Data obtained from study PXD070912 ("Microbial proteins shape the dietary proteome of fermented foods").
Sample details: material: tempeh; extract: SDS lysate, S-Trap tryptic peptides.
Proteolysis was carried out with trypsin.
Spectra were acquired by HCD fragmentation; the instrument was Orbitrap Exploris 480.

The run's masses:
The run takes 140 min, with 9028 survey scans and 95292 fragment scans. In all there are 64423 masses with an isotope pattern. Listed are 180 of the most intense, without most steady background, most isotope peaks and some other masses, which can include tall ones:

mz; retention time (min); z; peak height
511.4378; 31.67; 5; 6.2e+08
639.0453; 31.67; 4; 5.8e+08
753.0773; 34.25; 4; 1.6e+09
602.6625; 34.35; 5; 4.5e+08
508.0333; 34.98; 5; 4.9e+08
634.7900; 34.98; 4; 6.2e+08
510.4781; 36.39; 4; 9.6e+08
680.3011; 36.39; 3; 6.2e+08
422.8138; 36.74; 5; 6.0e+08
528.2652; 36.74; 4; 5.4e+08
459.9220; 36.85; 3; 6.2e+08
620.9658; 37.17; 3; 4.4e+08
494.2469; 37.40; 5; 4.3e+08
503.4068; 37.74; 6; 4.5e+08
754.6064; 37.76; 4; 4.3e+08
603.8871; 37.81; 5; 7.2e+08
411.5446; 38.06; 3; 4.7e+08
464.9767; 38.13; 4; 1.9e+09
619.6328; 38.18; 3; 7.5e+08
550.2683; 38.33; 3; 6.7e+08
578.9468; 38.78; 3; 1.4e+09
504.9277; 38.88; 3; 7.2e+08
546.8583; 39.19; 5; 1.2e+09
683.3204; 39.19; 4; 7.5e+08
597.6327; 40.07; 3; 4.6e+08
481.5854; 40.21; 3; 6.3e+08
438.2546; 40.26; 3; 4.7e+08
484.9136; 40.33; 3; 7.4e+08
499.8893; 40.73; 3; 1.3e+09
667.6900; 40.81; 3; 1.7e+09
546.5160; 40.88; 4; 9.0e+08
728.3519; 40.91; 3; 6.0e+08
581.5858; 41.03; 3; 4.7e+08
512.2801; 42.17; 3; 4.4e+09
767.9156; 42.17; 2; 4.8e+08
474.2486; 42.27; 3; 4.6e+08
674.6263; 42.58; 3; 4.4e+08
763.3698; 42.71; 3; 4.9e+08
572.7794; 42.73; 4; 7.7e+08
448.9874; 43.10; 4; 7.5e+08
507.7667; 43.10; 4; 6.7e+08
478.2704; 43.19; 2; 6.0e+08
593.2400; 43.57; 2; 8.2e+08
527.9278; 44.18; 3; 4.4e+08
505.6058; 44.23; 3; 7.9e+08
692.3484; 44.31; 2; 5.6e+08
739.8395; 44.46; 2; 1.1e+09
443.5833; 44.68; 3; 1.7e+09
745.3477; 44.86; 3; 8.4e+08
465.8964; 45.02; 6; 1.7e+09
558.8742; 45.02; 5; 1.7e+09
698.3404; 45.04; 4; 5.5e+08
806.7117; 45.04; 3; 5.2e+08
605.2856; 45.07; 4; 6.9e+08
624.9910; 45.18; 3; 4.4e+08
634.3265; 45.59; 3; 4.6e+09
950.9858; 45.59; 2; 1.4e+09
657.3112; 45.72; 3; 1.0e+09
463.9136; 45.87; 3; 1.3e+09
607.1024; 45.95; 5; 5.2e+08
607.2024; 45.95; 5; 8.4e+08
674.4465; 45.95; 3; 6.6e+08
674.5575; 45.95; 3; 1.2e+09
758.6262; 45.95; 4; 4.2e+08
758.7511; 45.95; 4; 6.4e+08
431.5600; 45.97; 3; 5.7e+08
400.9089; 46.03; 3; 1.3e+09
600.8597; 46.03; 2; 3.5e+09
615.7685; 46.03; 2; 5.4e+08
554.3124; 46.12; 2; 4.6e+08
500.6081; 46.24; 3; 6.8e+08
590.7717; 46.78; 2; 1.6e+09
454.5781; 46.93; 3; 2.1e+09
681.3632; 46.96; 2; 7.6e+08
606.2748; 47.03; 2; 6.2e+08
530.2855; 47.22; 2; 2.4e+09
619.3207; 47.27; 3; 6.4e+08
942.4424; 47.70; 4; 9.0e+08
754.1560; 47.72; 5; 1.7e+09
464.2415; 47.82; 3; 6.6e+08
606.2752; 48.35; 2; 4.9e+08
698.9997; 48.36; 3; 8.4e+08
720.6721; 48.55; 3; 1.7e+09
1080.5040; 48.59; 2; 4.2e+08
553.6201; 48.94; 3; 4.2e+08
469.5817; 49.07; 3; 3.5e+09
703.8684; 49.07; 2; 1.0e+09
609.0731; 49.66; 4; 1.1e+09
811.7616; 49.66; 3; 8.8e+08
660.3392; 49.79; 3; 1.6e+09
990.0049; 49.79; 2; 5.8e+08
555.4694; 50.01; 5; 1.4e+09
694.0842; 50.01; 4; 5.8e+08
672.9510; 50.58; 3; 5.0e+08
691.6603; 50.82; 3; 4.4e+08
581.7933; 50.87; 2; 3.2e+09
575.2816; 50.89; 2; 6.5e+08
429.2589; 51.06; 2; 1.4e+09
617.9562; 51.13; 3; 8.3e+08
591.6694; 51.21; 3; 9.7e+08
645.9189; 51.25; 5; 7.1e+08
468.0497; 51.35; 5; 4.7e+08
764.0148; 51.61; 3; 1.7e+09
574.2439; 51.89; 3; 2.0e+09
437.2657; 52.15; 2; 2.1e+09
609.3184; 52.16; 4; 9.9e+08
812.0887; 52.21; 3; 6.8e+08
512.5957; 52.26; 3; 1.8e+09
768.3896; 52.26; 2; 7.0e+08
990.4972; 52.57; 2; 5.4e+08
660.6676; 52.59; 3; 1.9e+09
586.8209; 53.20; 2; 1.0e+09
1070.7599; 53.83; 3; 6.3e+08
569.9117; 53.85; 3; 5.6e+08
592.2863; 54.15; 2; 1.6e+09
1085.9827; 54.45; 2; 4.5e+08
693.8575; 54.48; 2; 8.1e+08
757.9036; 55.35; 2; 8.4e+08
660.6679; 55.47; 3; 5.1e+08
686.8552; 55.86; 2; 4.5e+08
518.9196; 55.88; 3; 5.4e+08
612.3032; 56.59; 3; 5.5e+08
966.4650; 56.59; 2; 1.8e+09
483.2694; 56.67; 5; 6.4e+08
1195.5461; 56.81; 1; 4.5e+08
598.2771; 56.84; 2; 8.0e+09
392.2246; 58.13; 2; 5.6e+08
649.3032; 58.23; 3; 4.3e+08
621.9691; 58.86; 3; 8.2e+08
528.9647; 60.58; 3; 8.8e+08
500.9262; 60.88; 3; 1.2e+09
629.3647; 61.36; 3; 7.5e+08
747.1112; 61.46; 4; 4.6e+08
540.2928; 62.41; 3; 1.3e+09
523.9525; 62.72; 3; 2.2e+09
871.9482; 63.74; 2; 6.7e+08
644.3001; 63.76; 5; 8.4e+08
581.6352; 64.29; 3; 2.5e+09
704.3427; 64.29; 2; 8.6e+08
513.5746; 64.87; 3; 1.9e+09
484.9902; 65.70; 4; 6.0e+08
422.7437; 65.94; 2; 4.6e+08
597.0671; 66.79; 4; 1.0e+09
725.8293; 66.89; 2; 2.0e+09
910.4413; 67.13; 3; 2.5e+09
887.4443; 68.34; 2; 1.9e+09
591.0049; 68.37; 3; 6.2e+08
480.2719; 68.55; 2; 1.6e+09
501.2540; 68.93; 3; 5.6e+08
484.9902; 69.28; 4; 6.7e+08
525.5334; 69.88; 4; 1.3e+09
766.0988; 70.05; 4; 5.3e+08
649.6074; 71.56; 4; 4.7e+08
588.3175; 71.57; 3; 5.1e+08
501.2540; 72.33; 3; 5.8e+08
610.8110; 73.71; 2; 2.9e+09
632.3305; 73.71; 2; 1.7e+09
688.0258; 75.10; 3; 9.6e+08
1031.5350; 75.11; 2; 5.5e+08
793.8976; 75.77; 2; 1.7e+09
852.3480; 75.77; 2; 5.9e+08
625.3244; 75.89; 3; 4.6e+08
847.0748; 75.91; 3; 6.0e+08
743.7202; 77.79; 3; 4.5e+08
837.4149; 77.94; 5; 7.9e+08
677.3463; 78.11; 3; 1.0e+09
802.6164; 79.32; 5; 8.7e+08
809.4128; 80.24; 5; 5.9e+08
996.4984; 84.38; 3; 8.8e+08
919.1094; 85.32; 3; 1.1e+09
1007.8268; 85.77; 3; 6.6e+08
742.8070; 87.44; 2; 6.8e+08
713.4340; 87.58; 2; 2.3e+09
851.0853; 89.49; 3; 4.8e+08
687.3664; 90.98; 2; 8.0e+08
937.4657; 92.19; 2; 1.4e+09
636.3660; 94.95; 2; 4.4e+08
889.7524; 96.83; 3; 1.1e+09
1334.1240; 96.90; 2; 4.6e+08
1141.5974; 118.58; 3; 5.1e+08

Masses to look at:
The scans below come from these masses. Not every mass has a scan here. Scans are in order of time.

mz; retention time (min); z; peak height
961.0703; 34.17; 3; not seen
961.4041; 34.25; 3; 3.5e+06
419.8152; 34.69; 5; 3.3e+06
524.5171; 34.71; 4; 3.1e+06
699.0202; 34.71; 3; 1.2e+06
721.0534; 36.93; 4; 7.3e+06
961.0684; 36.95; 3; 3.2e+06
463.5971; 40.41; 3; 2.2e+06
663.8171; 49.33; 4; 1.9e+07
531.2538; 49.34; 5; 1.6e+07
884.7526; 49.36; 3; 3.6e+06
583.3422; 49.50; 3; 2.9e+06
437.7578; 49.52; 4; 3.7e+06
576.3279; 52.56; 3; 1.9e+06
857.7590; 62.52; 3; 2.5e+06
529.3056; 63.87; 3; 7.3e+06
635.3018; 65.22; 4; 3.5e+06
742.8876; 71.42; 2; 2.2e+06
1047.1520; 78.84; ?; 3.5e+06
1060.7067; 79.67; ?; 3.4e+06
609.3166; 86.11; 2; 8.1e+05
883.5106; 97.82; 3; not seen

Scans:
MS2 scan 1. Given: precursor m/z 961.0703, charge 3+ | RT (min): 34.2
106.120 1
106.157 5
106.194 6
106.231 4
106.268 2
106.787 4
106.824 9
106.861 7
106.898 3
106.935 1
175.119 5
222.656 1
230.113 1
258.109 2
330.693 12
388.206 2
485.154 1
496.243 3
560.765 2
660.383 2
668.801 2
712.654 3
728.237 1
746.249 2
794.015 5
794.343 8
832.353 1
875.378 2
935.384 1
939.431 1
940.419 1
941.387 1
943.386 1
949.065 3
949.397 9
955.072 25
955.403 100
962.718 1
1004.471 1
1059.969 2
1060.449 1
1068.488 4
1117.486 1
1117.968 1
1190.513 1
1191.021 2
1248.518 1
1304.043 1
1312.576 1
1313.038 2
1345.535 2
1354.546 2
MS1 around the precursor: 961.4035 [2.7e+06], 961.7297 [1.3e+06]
Fragment ions: 175.119 = y1 +R, 222.656 = y3++ +LR, 660.383 = y5 +SE, 330.693 = y5++, 388.206 = y6++ +D, 496.243 = y8++ +SE, 560.765 = y9++ +E, 668.801 = y11++ +SE, 939.431 = y15++, 1190.513 = y19++, 832.353 = y20+++ +D, 258.109 = b2 +QE, 746.249 = b6, 1059.969 = y17-NH3++, 1117.486 = y18-NH3++, 1304.043 = y21-NH3++, 485.154 = b4-NH3, 728.237 = b6-H2O, 1345.535 = b22-NH3++, 230.113 = a2, 955.072 = prec-H2O+++, 1191.021 = y19++ iso1
Match: QEEDEDEEQQRESEESEDSELRR (prob. 0.99)

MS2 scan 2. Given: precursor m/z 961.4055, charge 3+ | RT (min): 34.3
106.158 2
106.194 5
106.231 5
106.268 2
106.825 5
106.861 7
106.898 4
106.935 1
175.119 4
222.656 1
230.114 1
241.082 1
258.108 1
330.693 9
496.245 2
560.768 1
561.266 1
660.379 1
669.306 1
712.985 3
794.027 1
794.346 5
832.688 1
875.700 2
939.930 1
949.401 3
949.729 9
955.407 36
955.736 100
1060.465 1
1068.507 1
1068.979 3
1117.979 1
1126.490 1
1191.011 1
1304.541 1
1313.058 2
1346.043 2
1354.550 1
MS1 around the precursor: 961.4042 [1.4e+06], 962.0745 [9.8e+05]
Fragment ions: 175.119 = y1 +R, 222.656 = y3++ +LR, 660.379 = y5 +SE, 330.693 = y5++, 496.245 = y8++ +SED, 560.768 = y9++ +E, 939.930 = y15++, 1068.979 = y17++ +EE, 1126.490 = y18++ +D, 1191.011 = y19++ +E, 832.688 = y20+++ +D, 1313.058 = y21++ +E, 875.700 = y21+++, 258.108 = b2 +QE, 1354.550 = b22++, 1060.465 = y17-NH3++, 1117.979 = y18-NH3++, 1304.541 = y21-NH3++, 241.082 = b2-NH3, 1346.043 = b22-NH3++, 230.114 = a2, 955.407 = prec-H2O+++, 955.736 = prec-NH3+++, 561.266 = y9++ iso1
Match: QEEDEDEEQ[Deamidated]QRESEESEDSELRR (prob. 0.40) / QEEDEDEEQQ[Deamidated]RESEESEDSELRR (prob. 0.35) / QEEDEDEEQQR[Deamidated]ESEESEDSELRR (prob. 0.10)

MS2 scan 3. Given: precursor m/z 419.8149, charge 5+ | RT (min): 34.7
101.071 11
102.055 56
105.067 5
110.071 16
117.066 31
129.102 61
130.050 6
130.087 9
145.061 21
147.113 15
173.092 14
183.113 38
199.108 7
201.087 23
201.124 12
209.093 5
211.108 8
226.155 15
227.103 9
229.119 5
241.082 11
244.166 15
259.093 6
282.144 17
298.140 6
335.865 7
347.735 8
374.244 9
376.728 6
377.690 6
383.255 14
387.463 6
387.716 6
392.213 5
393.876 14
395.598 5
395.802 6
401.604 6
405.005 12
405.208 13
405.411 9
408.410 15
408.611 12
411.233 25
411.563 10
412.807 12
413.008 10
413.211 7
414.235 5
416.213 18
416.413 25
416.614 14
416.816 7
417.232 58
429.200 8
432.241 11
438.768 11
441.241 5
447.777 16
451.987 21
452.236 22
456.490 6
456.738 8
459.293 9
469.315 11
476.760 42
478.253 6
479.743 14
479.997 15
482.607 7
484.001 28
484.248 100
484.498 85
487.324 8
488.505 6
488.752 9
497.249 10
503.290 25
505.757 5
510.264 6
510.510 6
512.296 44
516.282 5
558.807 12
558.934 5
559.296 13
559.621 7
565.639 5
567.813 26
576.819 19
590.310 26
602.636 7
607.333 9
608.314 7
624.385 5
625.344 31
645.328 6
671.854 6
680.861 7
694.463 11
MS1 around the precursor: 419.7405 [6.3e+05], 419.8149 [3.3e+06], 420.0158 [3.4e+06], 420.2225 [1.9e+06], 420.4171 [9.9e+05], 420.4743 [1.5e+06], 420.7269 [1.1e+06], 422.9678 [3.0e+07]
Fragment ions: 147.113 = y1 +K, 374.244 = y3 +NL, 487.324 = y4 +I, 244.166 = y4++, 624.385 = y5 +H, 376.728 = y7++ +GA, 590.310 = y11++, 393.876 = y11+++, 608.314 = y16+++, 408.410 = y18^5 +SQ, 145.061 = b2 +GS, 129.102 = y1-H2O, 130.087 = y1-NH3, 469.315 = y4-H2O, 432.241 = y8-NH3++, 117.066 = a2, 416.213 = prec-H2O^5, 416.413 = prec-NH3^5, 101.071 = immonium Q, 102.055 = immonium E, 110.071 = immonium H, 408.611 = y18^5 iso1, 416.614 = prec-NH3^5 iso1, 416.816 = prec-NH3^5 iso2
Match: GSQEEEKKPSDQGAHINLK (prob. 0.90)

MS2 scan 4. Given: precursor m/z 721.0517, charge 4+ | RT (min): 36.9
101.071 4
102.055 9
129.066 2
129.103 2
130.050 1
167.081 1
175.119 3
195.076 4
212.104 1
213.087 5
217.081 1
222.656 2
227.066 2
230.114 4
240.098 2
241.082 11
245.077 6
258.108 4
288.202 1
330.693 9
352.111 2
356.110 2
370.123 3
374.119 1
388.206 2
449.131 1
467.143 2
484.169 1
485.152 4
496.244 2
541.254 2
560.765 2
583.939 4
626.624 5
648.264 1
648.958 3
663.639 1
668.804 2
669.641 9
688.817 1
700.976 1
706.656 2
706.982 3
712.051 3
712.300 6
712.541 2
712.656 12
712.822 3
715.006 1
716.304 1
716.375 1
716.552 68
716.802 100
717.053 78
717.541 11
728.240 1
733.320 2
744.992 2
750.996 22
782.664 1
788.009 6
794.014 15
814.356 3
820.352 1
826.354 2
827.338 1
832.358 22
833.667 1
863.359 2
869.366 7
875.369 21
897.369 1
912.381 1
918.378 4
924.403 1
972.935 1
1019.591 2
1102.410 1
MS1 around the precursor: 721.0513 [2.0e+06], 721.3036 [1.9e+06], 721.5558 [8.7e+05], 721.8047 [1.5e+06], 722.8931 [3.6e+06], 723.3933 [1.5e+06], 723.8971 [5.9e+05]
The same neutral mass as scan 1, in a different charge state, but 3 min later. Shared peaks include scan 1's y1, y3++, y5++, y6++, y8++, y9++, y11++ and y20+++.
Fragment ions: 175.119 = y1 +R, 222.656 = y3++ +LR, 330.693 = y5++ +SE, 388.206 = y6++ +D, 496.244 = y8++ +SE, 560.765 = y9++ +E, 668.804 = y11++ +SE, 733.320 = y12++ +E, 541.254 = y13+++ +R, 583.939 = y14+++ +Q, 626.624 = y15+++ +Q, 669.641 = y16+++ +E, 712.656 = y17+++ +E, 750.996 = y18+++ +D, 794.014 = y19+++ +E, 832.358 = y20+++ +D, 875.369 = y21+++ +E, 918.378 = y22+++ +E, 258.108 = b2 +QE, 240.098 = b2-H2O, 241.082 = b2-NH3, 370.123 = b3-NH3, 484.169 = b4-H2O, 485.152 = b4-NH3, 728.240 = b6-H2O, 1102.410 = b18-H2O++, 101.071 = a1, 230.114 = a2, 716.552 = prec-H2O++++, 716.802 = prec-NH3++++, 217.081 = internal ES, 227.066 = internal ED-H2O, 245.077 = internal ED, 356.110 = internal EED-H2O, 374.119 = internal EED, 102.055 = immonium E, 717.053 = prec-NH3++++ iso1
Match: QEEDEDEEQQRESEESEDSELRR (prob. 0.99)

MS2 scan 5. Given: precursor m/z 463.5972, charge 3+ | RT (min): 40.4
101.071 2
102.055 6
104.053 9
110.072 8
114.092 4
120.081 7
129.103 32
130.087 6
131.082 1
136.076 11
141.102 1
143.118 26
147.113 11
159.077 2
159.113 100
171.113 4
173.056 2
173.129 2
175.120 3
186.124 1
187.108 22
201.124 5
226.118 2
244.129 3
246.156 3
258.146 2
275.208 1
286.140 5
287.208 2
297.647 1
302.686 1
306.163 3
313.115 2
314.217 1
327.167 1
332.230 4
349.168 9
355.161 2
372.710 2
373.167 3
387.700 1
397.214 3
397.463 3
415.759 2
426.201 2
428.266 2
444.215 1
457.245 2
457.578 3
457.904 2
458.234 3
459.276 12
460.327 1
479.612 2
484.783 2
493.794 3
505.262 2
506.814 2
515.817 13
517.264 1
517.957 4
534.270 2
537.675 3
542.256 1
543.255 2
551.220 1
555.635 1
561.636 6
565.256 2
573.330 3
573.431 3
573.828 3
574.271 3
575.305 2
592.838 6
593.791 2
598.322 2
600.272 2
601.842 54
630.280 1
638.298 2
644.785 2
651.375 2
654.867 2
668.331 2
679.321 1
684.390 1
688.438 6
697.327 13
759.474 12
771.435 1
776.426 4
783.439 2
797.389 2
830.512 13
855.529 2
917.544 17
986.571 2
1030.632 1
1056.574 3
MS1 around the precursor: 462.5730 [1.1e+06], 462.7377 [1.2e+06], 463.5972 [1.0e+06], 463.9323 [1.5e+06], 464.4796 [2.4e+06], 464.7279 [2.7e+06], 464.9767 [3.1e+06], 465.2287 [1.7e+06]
Fragment ions: 147.113 = y1 +K, 275.208 = y2 +K, 332.230 = y3 +G, 460.327 = y4 +K, 287.208 = y5++ +L, 688.438 = y6 +D, 759.474 = y7 +A, 830.512 = y8 +A, 415.759 = y8++, 917.544 = y9 +S, 459.276 = y9++, 1030.632 = y10 +L, 515.817 = y10++, 573.330 = y11++ +D, 601.842 = y12++ +G, 651.375 = y13++ +V, 187.108 = b2 +SV, 244.129 = b3 +G, 129.103 = y1-H2O, 130.087 = y1-NH3, 314.217 = y3-H2O, 506.814 = y10-H2O++, 592.838 = y12-H2O++, 226.118 = b3-H2O, 159.113 = a2, 131.082 = internal SA-CO, 159.077 = internal SA, 173.056 = internal GD, 173.129 = internal LS-CO, 186.124 = internal KG, 201.124 = internal LS, 286.140 = internal GDL, 573.828 = y11++ iso1
Match: SVGDLSAADLKGKK (prob. 0.99)

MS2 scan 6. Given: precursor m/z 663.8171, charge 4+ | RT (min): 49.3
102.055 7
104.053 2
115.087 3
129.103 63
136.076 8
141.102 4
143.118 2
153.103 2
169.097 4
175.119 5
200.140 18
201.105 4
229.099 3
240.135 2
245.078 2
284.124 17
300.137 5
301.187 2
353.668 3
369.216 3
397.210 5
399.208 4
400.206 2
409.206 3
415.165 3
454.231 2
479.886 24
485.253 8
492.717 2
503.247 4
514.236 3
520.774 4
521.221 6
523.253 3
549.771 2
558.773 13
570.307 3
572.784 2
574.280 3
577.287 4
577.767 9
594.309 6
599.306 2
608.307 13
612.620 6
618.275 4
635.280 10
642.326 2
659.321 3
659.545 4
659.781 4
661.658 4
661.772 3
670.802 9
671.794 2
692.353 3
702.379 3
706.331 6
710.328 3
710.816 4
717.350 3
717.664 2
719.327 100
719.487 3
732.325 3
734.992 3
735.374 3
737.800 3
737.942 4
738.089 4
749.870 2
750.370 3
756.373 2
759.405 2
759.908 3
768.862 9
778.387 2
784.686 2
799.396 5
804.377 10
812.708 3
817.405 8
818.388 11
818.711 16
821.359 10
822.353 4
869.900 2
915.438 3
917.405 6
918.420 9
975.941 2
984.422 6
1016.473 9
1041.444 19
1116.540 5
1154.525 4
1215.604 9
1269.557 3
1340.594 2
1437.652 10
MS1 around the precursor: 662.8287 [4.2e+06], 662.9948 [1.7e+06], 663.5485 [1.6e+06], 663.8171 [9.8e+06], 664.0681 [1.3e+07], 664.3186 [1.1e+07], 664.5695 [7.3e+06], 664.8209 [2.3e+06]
Fragment ions: 175.119 = y1 +R, 577.287 = y4 +NC[Carbamidomethyl]K, 706.331 = y5 +E, 353.668 = y5++, 821.359 = y6 +D, 984.422 = y7 +Y, 492.717 = y7++, 1041.444 = y8 +G, 521.221 = y8++, 1154.525 = y9 +L, 577.767 = y9++, 1269.557 = y10 +D, 635.280 = y10++, 1340.594 = y11 +A, 670.802 = y11++, 1437.652 = y12 +P, 719.327 = y12++, 479.886 = y12+++, 768.862 = y13++ +V, 804.377 = y14++ +A, 869.900 = y15++ +M, 918.420 = y16++ +P, 612.620 = y16+++, 975.941 = y17++ +D, 784.686 = y21+++, 200.140 = b2 +AK, 301.187 = b3 +T, 503.247 = b5 +SD, 574.280 = b6 +A, 702.379 = b7 +K, 817.405 = b8 +D, 409.206 = b8++, 523.253 = b10++ +PM, 1116.540 = b11 +A, 558.773 = b11++, 1215.604 = b12 +V, 608.307 = b12++, 692.353 = b14++ +PA, 749.870 = b15++ +D, 710.328 = y12-H2O++, 710.816 = y12-NH3++, 799.396 = b8-H2O, 400.206 = b8-H2O++, 549.771 = b11-H2O++, 599.306 = b12-H2O++, 659.321 = prec-H2O++++, 141.102 = internal PA-CO, 169.097 = internal PA, 201.105 = internal PM-CO, 229.099 = internal PM, 245.078 = internal DE, 284.124 = internal PAD, 300.137 = internal PMA, 397.210 = internal PADL, 399.208 = internal PMAV, 415.165 = internal DPMA, 454.231 = internal PADLG, 102.055 = immonium E, 104.053 = immonium M, 136.076 = immonium Y, 750.370 = b15++ iso1
Match: AKTSDAKDPMAVPADLGYDENC[Carbamidomethyl]KR (prob. 0.99)

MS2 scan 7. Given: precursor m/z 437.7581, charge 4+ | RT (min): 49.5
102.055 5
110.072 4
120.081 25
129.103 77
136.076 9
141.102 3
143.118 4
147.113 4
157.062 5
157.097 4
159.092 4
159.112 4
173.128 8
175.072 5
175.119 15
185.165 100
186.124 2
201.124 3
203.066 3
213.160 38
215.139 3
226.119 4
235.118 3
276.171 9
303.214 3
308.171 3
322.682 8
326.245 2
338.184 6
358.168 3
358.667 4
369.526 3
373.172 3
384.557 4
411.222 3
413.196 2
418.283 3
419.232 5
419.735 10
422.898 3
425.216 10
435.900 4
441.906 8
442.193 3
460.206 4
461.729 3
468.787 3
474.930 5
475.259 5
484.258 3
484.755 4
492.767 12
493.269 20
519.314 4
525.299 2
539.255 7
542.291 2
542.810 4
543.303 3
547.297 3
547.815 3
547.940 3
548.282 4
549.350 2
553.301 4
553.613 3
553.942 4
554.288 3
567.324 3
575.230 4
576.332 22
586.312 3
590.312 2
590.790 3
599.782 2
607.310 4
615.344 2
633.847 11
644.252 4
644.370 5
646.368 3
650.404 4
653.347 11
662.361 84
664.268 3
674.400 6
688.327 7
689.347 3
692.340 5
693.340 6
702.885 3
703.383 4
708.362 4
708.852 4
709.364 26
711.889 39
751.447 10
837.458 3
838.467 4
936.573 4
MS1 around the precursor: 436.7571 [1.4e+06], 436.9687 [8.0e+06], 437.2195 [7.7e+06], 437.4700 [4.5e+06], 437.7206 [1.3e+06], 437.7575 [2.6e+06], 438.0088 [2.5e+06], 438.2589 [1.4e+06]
Fragment ions: 175.119 = y1 +R, 303.214 = y2 +K, 549.350 = y4 +FV, 650.404 = y5 +T, 751.447 = y6 +T, 936.573 = y8 +GK, 468.787 = y8++, 519.314 = y9++ +T, 547.815 = y10++ +G, 576.332 = y11++ +G, 384.557 = y11+++, 633.847 = y12++ +D, 422.898 = y12+++, 662.361 = y13++ +G, 441.906 = y13+++, 711.889 = y14++ +V, 474.930 = y14+++, 213.160 = b2 +LV, 326.245 = b3 +I, 525.299 = b16+++, 567.324 = y11-H2O++, 653.347 = y13-H2O++, 702.885 = y14-H2O++, 703.383 = y14-NH3++, 185.165 = a2, 129.103 = internal VG-CO, 157.097 = internal VG, 186.124 = internal GK, 120.081 = immonium F
Match: LVIVGDGGTGKTTFVKR (prob. 0.99)

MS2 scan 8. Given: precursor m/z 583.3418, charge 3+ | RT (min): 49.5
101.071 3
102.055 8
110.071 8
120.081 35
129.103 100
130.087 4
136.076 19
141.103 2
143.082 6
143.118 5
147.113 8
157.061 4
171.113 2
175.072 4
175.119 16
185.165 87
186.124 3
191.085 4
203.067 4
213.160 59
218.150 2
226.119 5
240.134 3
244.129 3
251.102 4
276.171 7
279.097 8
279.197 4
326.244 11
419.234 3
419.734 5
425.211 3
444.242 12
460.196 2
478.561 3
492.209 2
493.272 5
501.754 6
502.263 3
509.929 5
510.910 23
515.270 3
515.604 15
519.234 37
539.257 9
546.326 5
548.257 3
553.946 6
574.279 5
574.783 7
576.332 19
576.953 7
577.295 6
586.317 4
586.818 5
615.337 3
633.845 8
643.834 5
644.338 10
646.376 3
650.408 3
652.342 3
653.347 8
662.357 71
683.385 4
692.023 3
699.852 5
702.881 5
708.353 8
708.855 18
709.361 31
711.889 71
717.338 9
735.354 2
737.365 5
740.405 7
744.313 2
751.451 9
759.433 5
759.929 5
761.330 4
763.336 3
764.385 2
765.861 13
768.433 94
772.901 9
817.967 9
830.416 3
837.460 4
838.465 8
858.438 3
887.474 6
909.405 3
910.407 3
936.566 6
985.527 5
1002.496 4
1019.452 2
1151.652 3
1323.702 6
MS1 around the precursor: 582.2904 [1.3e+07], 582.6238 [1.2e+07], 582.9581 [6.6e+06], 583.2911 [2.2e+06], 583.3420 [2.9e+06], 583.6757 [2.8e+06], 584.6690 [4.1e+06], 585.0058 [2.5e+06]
Same neutral mass as scan 7, at another charge and at about the same time. The peaks in common include scan 7's b3, y1, y6, y8, y11++, y12++, y13++ and y14++.
Fragment ions: 175.119 = y1 +R, 751.451 = y6, 936.566 = y8 +GK, 1151.652 = y11 +GGT, 576.332 = y11++, 633.845 = y12++ +D, 1323.702 = y13 +G, 662.357 = y13++, 711.889 = y14++ +V, 768.433 = y15++ +I, 817.967 = y16++ +V, 213.160 = b2 +LV, 326.244 = b3 +I, 653.347 = y13-H2O++, 702.881 = y14-H2O++, 759.433 = y15-H2O++, 185.165 = a2, 186.124 = internal GK, 120.081 = immonium F, 759.929 = y15-H2O++ iso1
Match: LVIVGDGGTGKTTFVKR (prob. 0.99)

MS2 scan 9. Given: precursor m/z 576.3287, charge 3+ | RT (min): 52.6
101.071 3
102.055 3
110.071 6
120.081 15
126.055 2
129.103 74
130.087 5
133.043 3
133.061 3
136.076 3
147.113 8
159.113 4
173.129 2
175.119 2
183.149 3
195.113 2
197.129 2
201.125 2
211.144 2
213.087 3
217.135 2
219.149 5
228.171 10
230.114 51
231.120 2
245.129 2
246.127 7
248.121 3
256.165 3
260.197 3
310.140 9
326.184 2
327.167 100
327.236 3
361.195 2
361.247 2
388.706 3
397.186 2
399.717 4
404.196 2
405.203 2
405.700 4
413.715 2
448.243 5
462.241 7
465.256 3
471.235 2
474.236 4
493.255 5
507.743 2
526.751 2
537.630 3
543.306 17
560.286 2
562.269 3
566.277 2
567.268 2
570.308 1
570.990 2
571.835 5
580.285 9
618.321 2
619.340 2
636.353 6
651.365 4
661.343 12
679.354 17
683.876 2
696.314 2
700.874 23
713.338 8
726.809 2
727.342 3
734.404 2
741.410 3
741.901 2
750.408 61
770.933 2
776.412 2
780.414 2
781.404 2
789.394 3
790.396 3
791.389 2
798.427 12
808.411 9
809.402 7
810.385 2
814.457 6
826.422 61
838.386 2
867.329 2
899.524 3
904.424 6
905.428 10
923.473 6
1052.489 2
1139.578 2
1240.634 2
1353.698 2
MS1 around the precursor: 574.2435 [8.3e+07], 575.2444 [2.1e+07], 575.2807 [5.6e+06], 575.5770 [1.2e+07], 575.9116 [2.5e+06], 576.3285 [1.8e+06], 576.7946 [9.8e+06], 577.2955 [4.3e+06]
Fragment ions: 147.113 = y1 +K, 260.197 = y2 +L, 361.247 = y3 +T, 899.524 = y9, 571.835 = y11++ +SR, 636.353 = y12++ +E, 700.874 = y13++ +E, 750.408 = y14++ +V, 814.457 = y15++ +K, 228.171 = b2 +VK, 327.236 = b3 +V, 619.340 = b12++, 683.876 = b13++ +E, 734.404 = b14++ +T, 129.103 = y1-H2O, 130.087 = y1-NH3, 543.306 = y5-H2O, 741.410 = y14-H2O++, 741.901 = y14-NH3++, 211.144 = b2-NH3, 256.165 = internal AIA, 102.055 = immonium E
Match: VKVEESRPGAIAETLK (prob. 0.99)

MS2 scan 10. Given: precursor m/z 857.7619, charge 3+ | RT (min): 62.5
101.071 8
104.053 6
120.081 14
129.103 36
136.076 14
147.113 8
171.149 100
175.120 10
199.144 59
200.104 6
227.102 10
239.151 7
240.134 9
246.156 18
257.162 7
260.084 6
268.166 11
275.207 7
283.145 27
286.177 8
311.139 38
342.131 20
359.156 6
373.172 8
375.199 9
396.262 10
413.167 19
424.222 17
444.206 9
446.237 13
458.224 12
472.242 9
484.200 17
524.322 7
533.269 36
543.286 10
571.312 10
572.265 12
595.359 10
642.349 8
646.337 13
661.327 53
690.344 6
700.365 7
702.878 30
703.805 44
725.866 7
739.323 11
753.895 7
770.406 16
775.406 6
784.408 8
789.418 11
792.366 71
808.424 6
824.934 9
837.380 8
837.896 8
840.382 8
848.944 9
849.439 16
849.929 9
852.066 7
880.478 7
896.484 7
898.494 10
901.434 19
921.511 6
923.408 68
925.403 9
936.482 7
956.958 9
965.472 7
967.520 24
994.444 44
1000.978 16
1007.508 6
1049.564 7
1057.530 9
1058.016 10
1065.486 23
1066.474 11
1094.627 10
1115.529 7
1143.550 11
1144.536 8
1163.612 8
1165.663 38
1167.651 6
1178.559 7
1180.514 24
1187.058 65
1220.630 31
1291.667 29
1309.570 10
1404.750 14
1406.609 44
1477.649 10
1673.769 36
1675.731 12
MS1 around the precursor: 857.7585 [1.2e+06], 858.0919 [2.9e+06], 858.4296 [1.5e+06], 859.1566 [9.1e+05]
Fragment ions: 175.120 = y1 +R, 246.156 = y2 +A, 375.199 = y3 +E, 446.237 = y4 +A, 533.269 = y5 +S, 661.327 = y6 +Q, 792.366 = y7 +M, 923.408 = y8 +M, 994.444 = y9 +A, 1065.486 = y10 +A, 1180.514 = y11 +D, 1309.570 = y12 +E, 1406.609 = y13 +P, 703.805 = y13++, 1477.649 = y14 +A, 739.323 = y14++, 1673.769 = y16 +PV, 837.380 = y16++, 901.434 = y17++ +K, 965.472 = y18++ +Q, 1000.978 = y19++ +A, 1057.530 = y20++ +L, 1143.550 = y22++ +GD, 1187.058 = y23++ +S, 199.144 = b2 +VV, 286.177 = b3 +S, 458.224 = b5 +GD, 571.312 = b6 +L, 642.349 = b7 +A, 770.406 = b8 +Q, 898.494 = b9 +K, 1094.627 = b11 +PV, 1165.663 = b12 +A, 753.895 = b15++ +PED, 789.418 = b16++ +A, 824.934 = b17++ +A, 956.958 = y18-NH3++, 1178.559 = y23-NH3++, 268.166 = b3-H2O, 171.149 = a2, 200.104 = internal AQ, 227.102 = internal PE, 257.162 = internal QK, 342.131 = internal PED, 359.156 = internal VSGD, 373.172 = internal SGDL, 396.262 = internal KPVA, 413.167 = internal APED, 101.071 = immonium Q, 104.053 = immonium M
Match: VVSGDLAQKPVAPEDAAMMQSAEAR (prob. 0.99)

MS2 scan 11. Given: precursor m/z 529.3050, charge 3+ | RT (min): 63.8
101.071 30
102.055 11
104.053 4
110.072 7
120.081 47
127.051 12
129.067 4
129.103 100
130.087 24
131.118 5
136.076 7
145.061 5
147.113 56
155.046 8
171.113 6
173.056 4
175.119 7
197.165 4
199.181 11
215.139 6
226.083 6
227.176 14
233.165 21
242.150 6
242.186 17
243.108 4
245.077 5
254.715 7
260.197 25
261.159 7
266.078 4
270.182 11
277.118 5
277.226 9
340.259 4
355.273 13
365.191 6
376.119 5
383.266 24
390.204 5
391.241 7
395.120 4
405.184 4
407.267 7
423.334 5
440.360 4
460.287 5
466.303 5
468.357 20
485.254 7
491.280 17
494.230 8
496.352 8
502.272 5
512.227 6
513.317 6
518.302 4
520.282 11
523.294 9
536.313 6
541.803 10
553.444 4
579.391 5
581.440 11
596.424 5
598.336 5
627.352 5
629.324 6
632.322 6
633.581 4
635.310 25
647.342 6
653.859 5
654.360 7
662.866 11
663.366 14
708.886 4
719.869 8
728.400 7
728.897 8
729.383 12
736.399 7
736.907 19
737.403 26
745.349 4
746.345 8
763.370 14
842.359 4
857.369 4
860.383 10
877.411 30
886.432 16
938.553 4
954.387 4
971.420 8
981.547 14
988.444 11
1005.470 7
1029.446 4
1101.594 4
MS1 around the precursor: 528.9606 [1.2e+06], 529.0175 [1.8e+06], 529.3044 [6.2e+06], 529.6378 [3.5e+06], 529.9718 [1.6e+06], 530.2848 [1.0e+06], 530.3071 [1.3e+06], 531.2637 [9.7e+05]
Fragment ions: 147.113 = y1 +K, 260.197 = y2 +I, 391.241 = y3 +M, 520.282 = y4 +E, 635.310 = y5 +D, 763.370 = y6 +Q, 877.411 = y7 +N, 1005.470 = y8 +Q, 736.907 = y12++, 242.186 = b2 +IK, 355.273 = b3 +L, 468.357 = b4 +L, 581.440 = b5 +I, 598.336 = b10++, 129.103 = y1-H2O, 130.087 = y1-NH3, 502.272 = y4-H2O, 745.349 = y6-H2O, 746.345 = y6-NH3, 860.383 = y7-NH3, 988.444 = y8-NH3, 494.230 = y8-H2O++, 728.400 = y12-NH3++, 440.360 = a4, 553.444 = a5, 340.259 = internal LLI, 376.119 = internal DEM, 101.071 = immonium Q, 102.055 = immonium E, 104.053 = immonium M, 728.897 = y12-NH3++ iso1, 737.403 = y12++ iso1
Match: IKLLIQNQDEMIK (prob. 0.99)

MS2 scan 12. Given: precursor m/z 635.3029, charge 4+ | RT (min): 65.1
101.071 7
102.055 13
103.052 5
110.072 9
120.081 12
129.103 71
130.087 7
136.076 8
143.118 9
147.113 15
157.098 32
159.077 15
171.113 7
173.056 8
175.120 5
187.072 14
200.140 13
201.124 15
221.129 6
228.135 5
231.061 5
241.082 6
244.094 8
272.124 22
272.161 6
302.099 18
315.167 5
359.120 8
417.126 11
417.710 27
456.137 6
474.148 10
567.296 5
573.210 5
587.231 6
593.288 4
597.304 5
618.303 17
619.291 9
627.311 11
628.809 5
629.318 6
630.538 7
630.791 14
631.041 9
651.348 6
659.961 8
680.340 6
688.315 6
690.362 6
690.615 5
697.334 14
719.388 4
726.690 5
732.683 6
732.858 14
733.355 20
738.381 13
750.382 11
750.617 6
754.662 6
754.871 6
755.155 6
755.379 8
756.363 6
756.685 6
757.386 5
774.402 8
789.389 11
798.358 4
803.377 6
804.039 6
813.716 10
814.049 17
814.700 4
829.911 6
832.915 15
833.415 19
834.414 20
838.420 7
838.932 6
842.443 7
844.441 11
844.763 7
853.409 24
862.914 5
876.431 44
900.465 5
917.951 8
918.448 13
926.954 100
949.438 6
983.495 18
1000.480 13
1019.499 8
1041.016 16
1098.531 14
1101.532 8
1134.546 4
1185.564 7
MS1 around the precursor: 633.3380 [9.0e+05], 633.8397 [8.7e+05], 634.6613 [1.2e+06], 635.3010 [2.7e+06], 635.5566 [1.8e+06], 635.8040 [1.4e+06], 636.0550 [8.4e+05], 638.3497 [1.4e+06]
Fragment ions: 147.113 = y1 +K, 834.414 = y6, 417.710 = y6++, 949.438 = y7 +D, 1185.564 = y9 +HV, 593.288 = y9++, 628.809 = y10++ +A, 697.334 = y11++ +H, 732.858 = y12++ +A, 789.389 = y13++ +L, 832.915 = y14++ +S, 876.431 = y15++ +S, 926.954 = y16++ +T, 618.303 = y16+++, 983.495 = y17++ +I, 1041.016 = y18++ +D, 1098.531 = y19++ +D, 732.683 = y19+++, 756.363 = y20+++ +A, 813.716 = y22+++ +GD, 157.098 = b2 +VG, 272.124 = b3 +D, 573.210 = b6 +ADD, 130.087 = y1-NH3, 917.951 = y16-H2O++, 918.448 = y16-NH3++, 129.103 = a2, 630.791 = prec-H2O++++, 631.041 = prec-NH3++++, 159.077 = internal DA-CO, 173.056 = internal GD, 187.072 = internal DA, 201.124 = internal SL, 231.061 = internal DD, 244.094 = internal GDA, 272.161 = internal SLA, 302.099 = internal DAD, 359.120 = internal GDAD, 417.126 = internal DADD, 102.055 = immonium E, 110.072 = immonium H, 733.355 = y12++ iso1, 814.049 = y22+++ iso1, 833.415 = y14++ iso1
Match: VGDADDITSSLAHAHVDWRETDK (prob. 0.99)

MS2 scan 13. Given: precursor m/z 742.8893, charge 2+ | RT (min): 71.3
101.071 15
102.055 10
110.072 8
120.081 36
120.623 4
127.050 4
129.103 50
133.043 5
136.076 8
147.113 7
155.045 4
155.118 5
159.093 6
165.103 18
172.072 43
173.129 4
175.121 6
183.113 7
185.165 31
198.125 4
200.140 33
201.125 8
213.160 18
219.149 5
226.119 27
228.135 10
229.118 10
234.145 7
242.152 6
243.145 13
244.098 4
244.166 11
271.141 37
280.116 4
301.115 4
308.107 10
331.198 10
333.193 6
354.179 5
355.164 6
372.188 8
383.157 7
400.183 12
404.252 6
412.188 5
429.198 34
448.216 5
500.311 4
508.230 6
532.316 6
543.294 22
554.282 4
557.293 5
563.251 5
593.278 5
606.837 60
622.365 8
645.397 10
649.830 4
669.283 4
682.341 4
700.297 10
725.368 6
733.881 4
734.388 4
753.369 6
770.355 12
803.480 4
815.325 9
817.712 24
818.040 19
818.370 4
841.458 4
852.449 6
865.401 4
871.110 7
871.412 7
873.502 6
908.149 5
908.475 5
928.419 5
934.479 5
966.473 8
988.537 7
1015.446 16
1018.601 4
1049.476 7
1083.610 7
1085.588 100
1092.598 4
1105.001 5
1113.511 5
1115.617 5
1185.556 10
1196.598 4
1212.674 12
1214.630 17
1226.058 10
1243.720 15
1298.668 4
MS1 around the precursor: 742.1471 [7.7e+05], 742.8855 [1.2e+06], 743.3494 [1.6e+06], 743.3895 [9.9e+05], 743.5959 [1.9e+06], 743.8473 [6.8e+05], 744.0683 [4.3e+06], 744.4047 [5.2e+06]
Fragment ions: 147.113 = y1 +K, 234.145 = y2 +S, 404.252 = y4 +AV, 532.316 = y5 +Q, 645.397 = y6 +L, 873.502 = y8 +EV, 988.537 = y9 +D, 1085.588 = y10 +P, 543.294 = y10++, 1214.630 = y11 +E, 172.072 = b2 +GN, 271.141 = b3 +V, 400.183 = b4 +E, 129.103 = y1-H2O, 155.045 = b2-NH3, 383.157 = b4-NH3, 243.145 = a3, 372.188 = a4, 733.881 = prec-H2O++, 554.282 = internal PDEVL, 682.341 = internal PDEVLQ, 101.071 = immonium Q, 102.055 = immonium E, 734.388 = prec-H2O++ iso1
Match: GNVEPDEVLQAVSK (prob. 0.99)

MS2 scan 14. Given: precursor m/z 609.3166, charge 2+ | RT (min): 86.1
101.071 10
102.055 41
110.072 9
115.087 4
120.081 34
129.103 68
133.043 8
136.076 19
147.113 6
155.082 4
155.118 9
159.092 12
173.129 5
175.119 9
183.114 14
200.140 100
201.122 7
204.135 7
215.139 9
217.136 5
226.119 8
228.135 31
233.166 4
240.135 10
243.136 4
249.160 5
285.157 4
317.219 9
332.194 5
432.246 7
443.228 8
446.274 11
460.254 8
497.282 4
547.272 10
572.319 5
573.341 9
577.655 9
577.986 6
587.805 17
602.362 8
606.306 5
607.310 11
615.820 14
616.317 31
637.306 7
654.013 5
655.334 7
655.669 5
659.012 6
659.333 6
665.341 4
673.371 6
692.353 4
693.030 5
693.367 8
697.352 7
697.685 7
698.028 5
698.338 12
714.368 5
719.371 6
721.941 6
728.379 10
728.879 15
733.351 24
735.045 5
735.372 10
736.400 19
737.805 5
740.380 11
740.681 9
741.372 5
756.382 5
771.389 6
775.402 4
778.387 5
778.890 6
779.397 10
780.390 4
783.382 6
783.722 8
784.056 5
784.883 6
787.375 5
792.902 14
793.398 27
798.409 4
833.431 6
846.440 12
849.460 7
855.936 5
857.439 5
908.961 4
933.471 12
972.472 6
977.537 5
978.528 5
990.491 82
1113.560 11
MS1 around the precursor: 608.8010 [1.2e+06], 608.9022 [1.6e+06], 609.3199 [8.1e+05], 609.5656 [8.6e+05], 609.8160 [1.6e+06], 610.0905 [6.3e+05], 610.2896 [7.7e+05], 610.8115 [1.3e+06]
Fragment ions: 147.113 = y1 +K, 204.135 = y2 +G, 317.219 = y3 +L, 432.246 = y4 +D, 547.272 = y5 +D, 733.351 = y6 +W, 846.440 = y7 +L, 933.471 = y8 +S, 990.491 = y9 +G, 228.135 = b2 +NL, 285.157 = b3 +G, 129.103 = y1-H2O, 972.472 = y9-H2O, 200.140 = a2, 159.092 = immonium W
Match: NLGSLWDDLGK (prob. 0.99)
Likely interfering peptide: NALRRPSYTNGPQEIYIQQGK, charge 4, m/z 609.07; its peaks: 332.194 = y3, 460.254 = y4, 736.400 = y6, 978.528 = y8

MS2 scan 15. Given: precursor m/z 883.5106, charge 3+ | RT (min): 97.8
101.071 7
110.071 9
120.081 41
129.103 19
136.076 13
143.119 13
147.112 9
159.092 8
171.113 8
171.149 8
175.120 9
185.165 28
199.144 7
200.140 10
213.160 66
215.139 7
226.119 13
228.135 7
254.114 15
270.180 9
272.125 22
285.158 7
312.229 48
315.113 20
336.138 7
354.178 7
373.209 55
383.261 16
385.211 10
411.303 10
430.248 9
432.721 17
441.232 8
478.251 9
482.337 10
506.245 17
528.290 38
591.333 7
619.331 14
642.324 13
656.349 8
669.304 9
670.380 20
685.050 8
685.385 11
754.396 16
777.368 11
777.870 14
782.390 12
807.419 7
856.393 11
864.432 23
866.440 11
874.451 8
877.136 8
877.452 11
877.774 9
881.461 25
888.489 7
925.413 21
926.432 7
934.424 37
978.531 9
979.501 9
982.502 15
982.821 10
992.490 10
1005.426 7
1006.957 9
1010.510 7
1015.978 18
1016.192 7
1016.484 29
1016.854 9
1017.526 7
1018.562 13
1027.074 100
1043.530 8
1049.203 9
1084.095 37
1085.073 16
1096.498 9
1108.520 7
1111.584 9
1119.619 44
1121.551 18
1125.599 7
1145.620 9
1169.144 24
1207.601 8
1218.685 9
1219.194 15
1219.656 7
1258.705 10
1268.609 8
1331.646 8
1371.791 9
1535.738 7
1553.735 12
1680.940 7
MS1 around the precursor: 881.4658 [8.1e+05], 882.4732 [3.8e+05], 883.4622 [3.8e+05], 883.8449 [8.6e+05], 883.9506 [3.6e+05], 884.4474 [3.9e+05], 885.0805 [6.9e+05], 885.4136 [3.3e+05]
Fragment ions: 147.112 = y1 +K, 373.209 = y3 +PE, 670.380 = y6 +PSI, 888.489 = y8 +FA, 1017.526 = y9 +E, 1145.620 = y10 +K, 1258.705 = y11 +L, 1371.791 = y12 +I, 1027.074 = y19++, 1084.095 = y20++ +N, 1119.619 = y21++ +A, 1169.144 = y22++ +V, 1218.685 = y23++ +V, 213.160 = b2 +VL, 312.229 = b3 +V, 411.303 = b4 +V, 482.337 = b5 +A, 129.103 = y1-H2O, 1018.562 = y19-NH3++, 185.165 = a2, 270.180 = internal VVA, 285.158 = internal VAN, 354.178 = internal ANPA, 120.081 = immonium F, 1219.194 = y23++ iso1
Match: VLVVANPANTNALILKEFAPSIPEK (prob. 0.99)

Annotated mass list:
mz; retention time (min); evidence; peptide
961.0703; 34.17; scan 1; QEEDEDEEQQRESEESEDSELRR
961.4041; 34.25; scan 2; QEEDEDEEQ[Deamidated]QRESEESEDSELRR (site uncertain)
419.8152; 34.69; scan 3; GSQEEEKKPSDQGAHINLK
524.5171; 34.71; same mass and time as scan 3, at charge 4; GSQEEEKKPSDQGAHINLK
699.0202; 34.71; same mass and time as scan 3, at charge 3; GSQEEEKKPSDQGAHINLK
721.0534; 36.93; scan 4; QEEDEDEEQQRESEESEDSELRR
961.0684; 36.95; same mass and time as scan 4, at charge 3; QEEDEDEEQQRESEESEDSELRR
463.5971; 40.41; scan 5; SVGDLSAADLKGKK
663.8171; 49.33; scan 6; AKTSDAKDPMAVPADLGYDENC[Carbamidomethyl]KR
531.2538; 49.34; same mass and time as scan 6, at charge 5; AKTSDAKDPMAVPADLGYDENC[Carbamidomethyl]KR
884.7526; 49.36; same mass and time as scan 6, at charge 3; AKTSDAKDPMAVPADLGYDENC[Carbamidomethyl]KR
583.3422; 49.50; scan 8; LVIVGDGGTGKTTFVKR
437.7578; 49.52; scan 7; LVIVGDGGTGKTTFVKR
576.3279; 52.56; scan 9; VKVEESRPGAIAETLK
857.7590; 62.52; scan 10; VVSGDLAQKPVAPEDAAMMQSAEAR
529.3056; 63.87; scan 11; IKLLIQNQDEMIK
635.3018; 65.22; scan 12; VGDADDITSSLAHAHVDWRETDK
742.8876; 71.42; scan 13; GNVEPDEVLQAVSK
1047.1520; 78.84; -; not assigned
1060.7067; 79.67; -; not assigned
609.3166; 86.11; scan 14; NLGSLWDDLGK
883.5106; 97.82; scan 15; VLVVANPANTNALILKEFAPSIPEK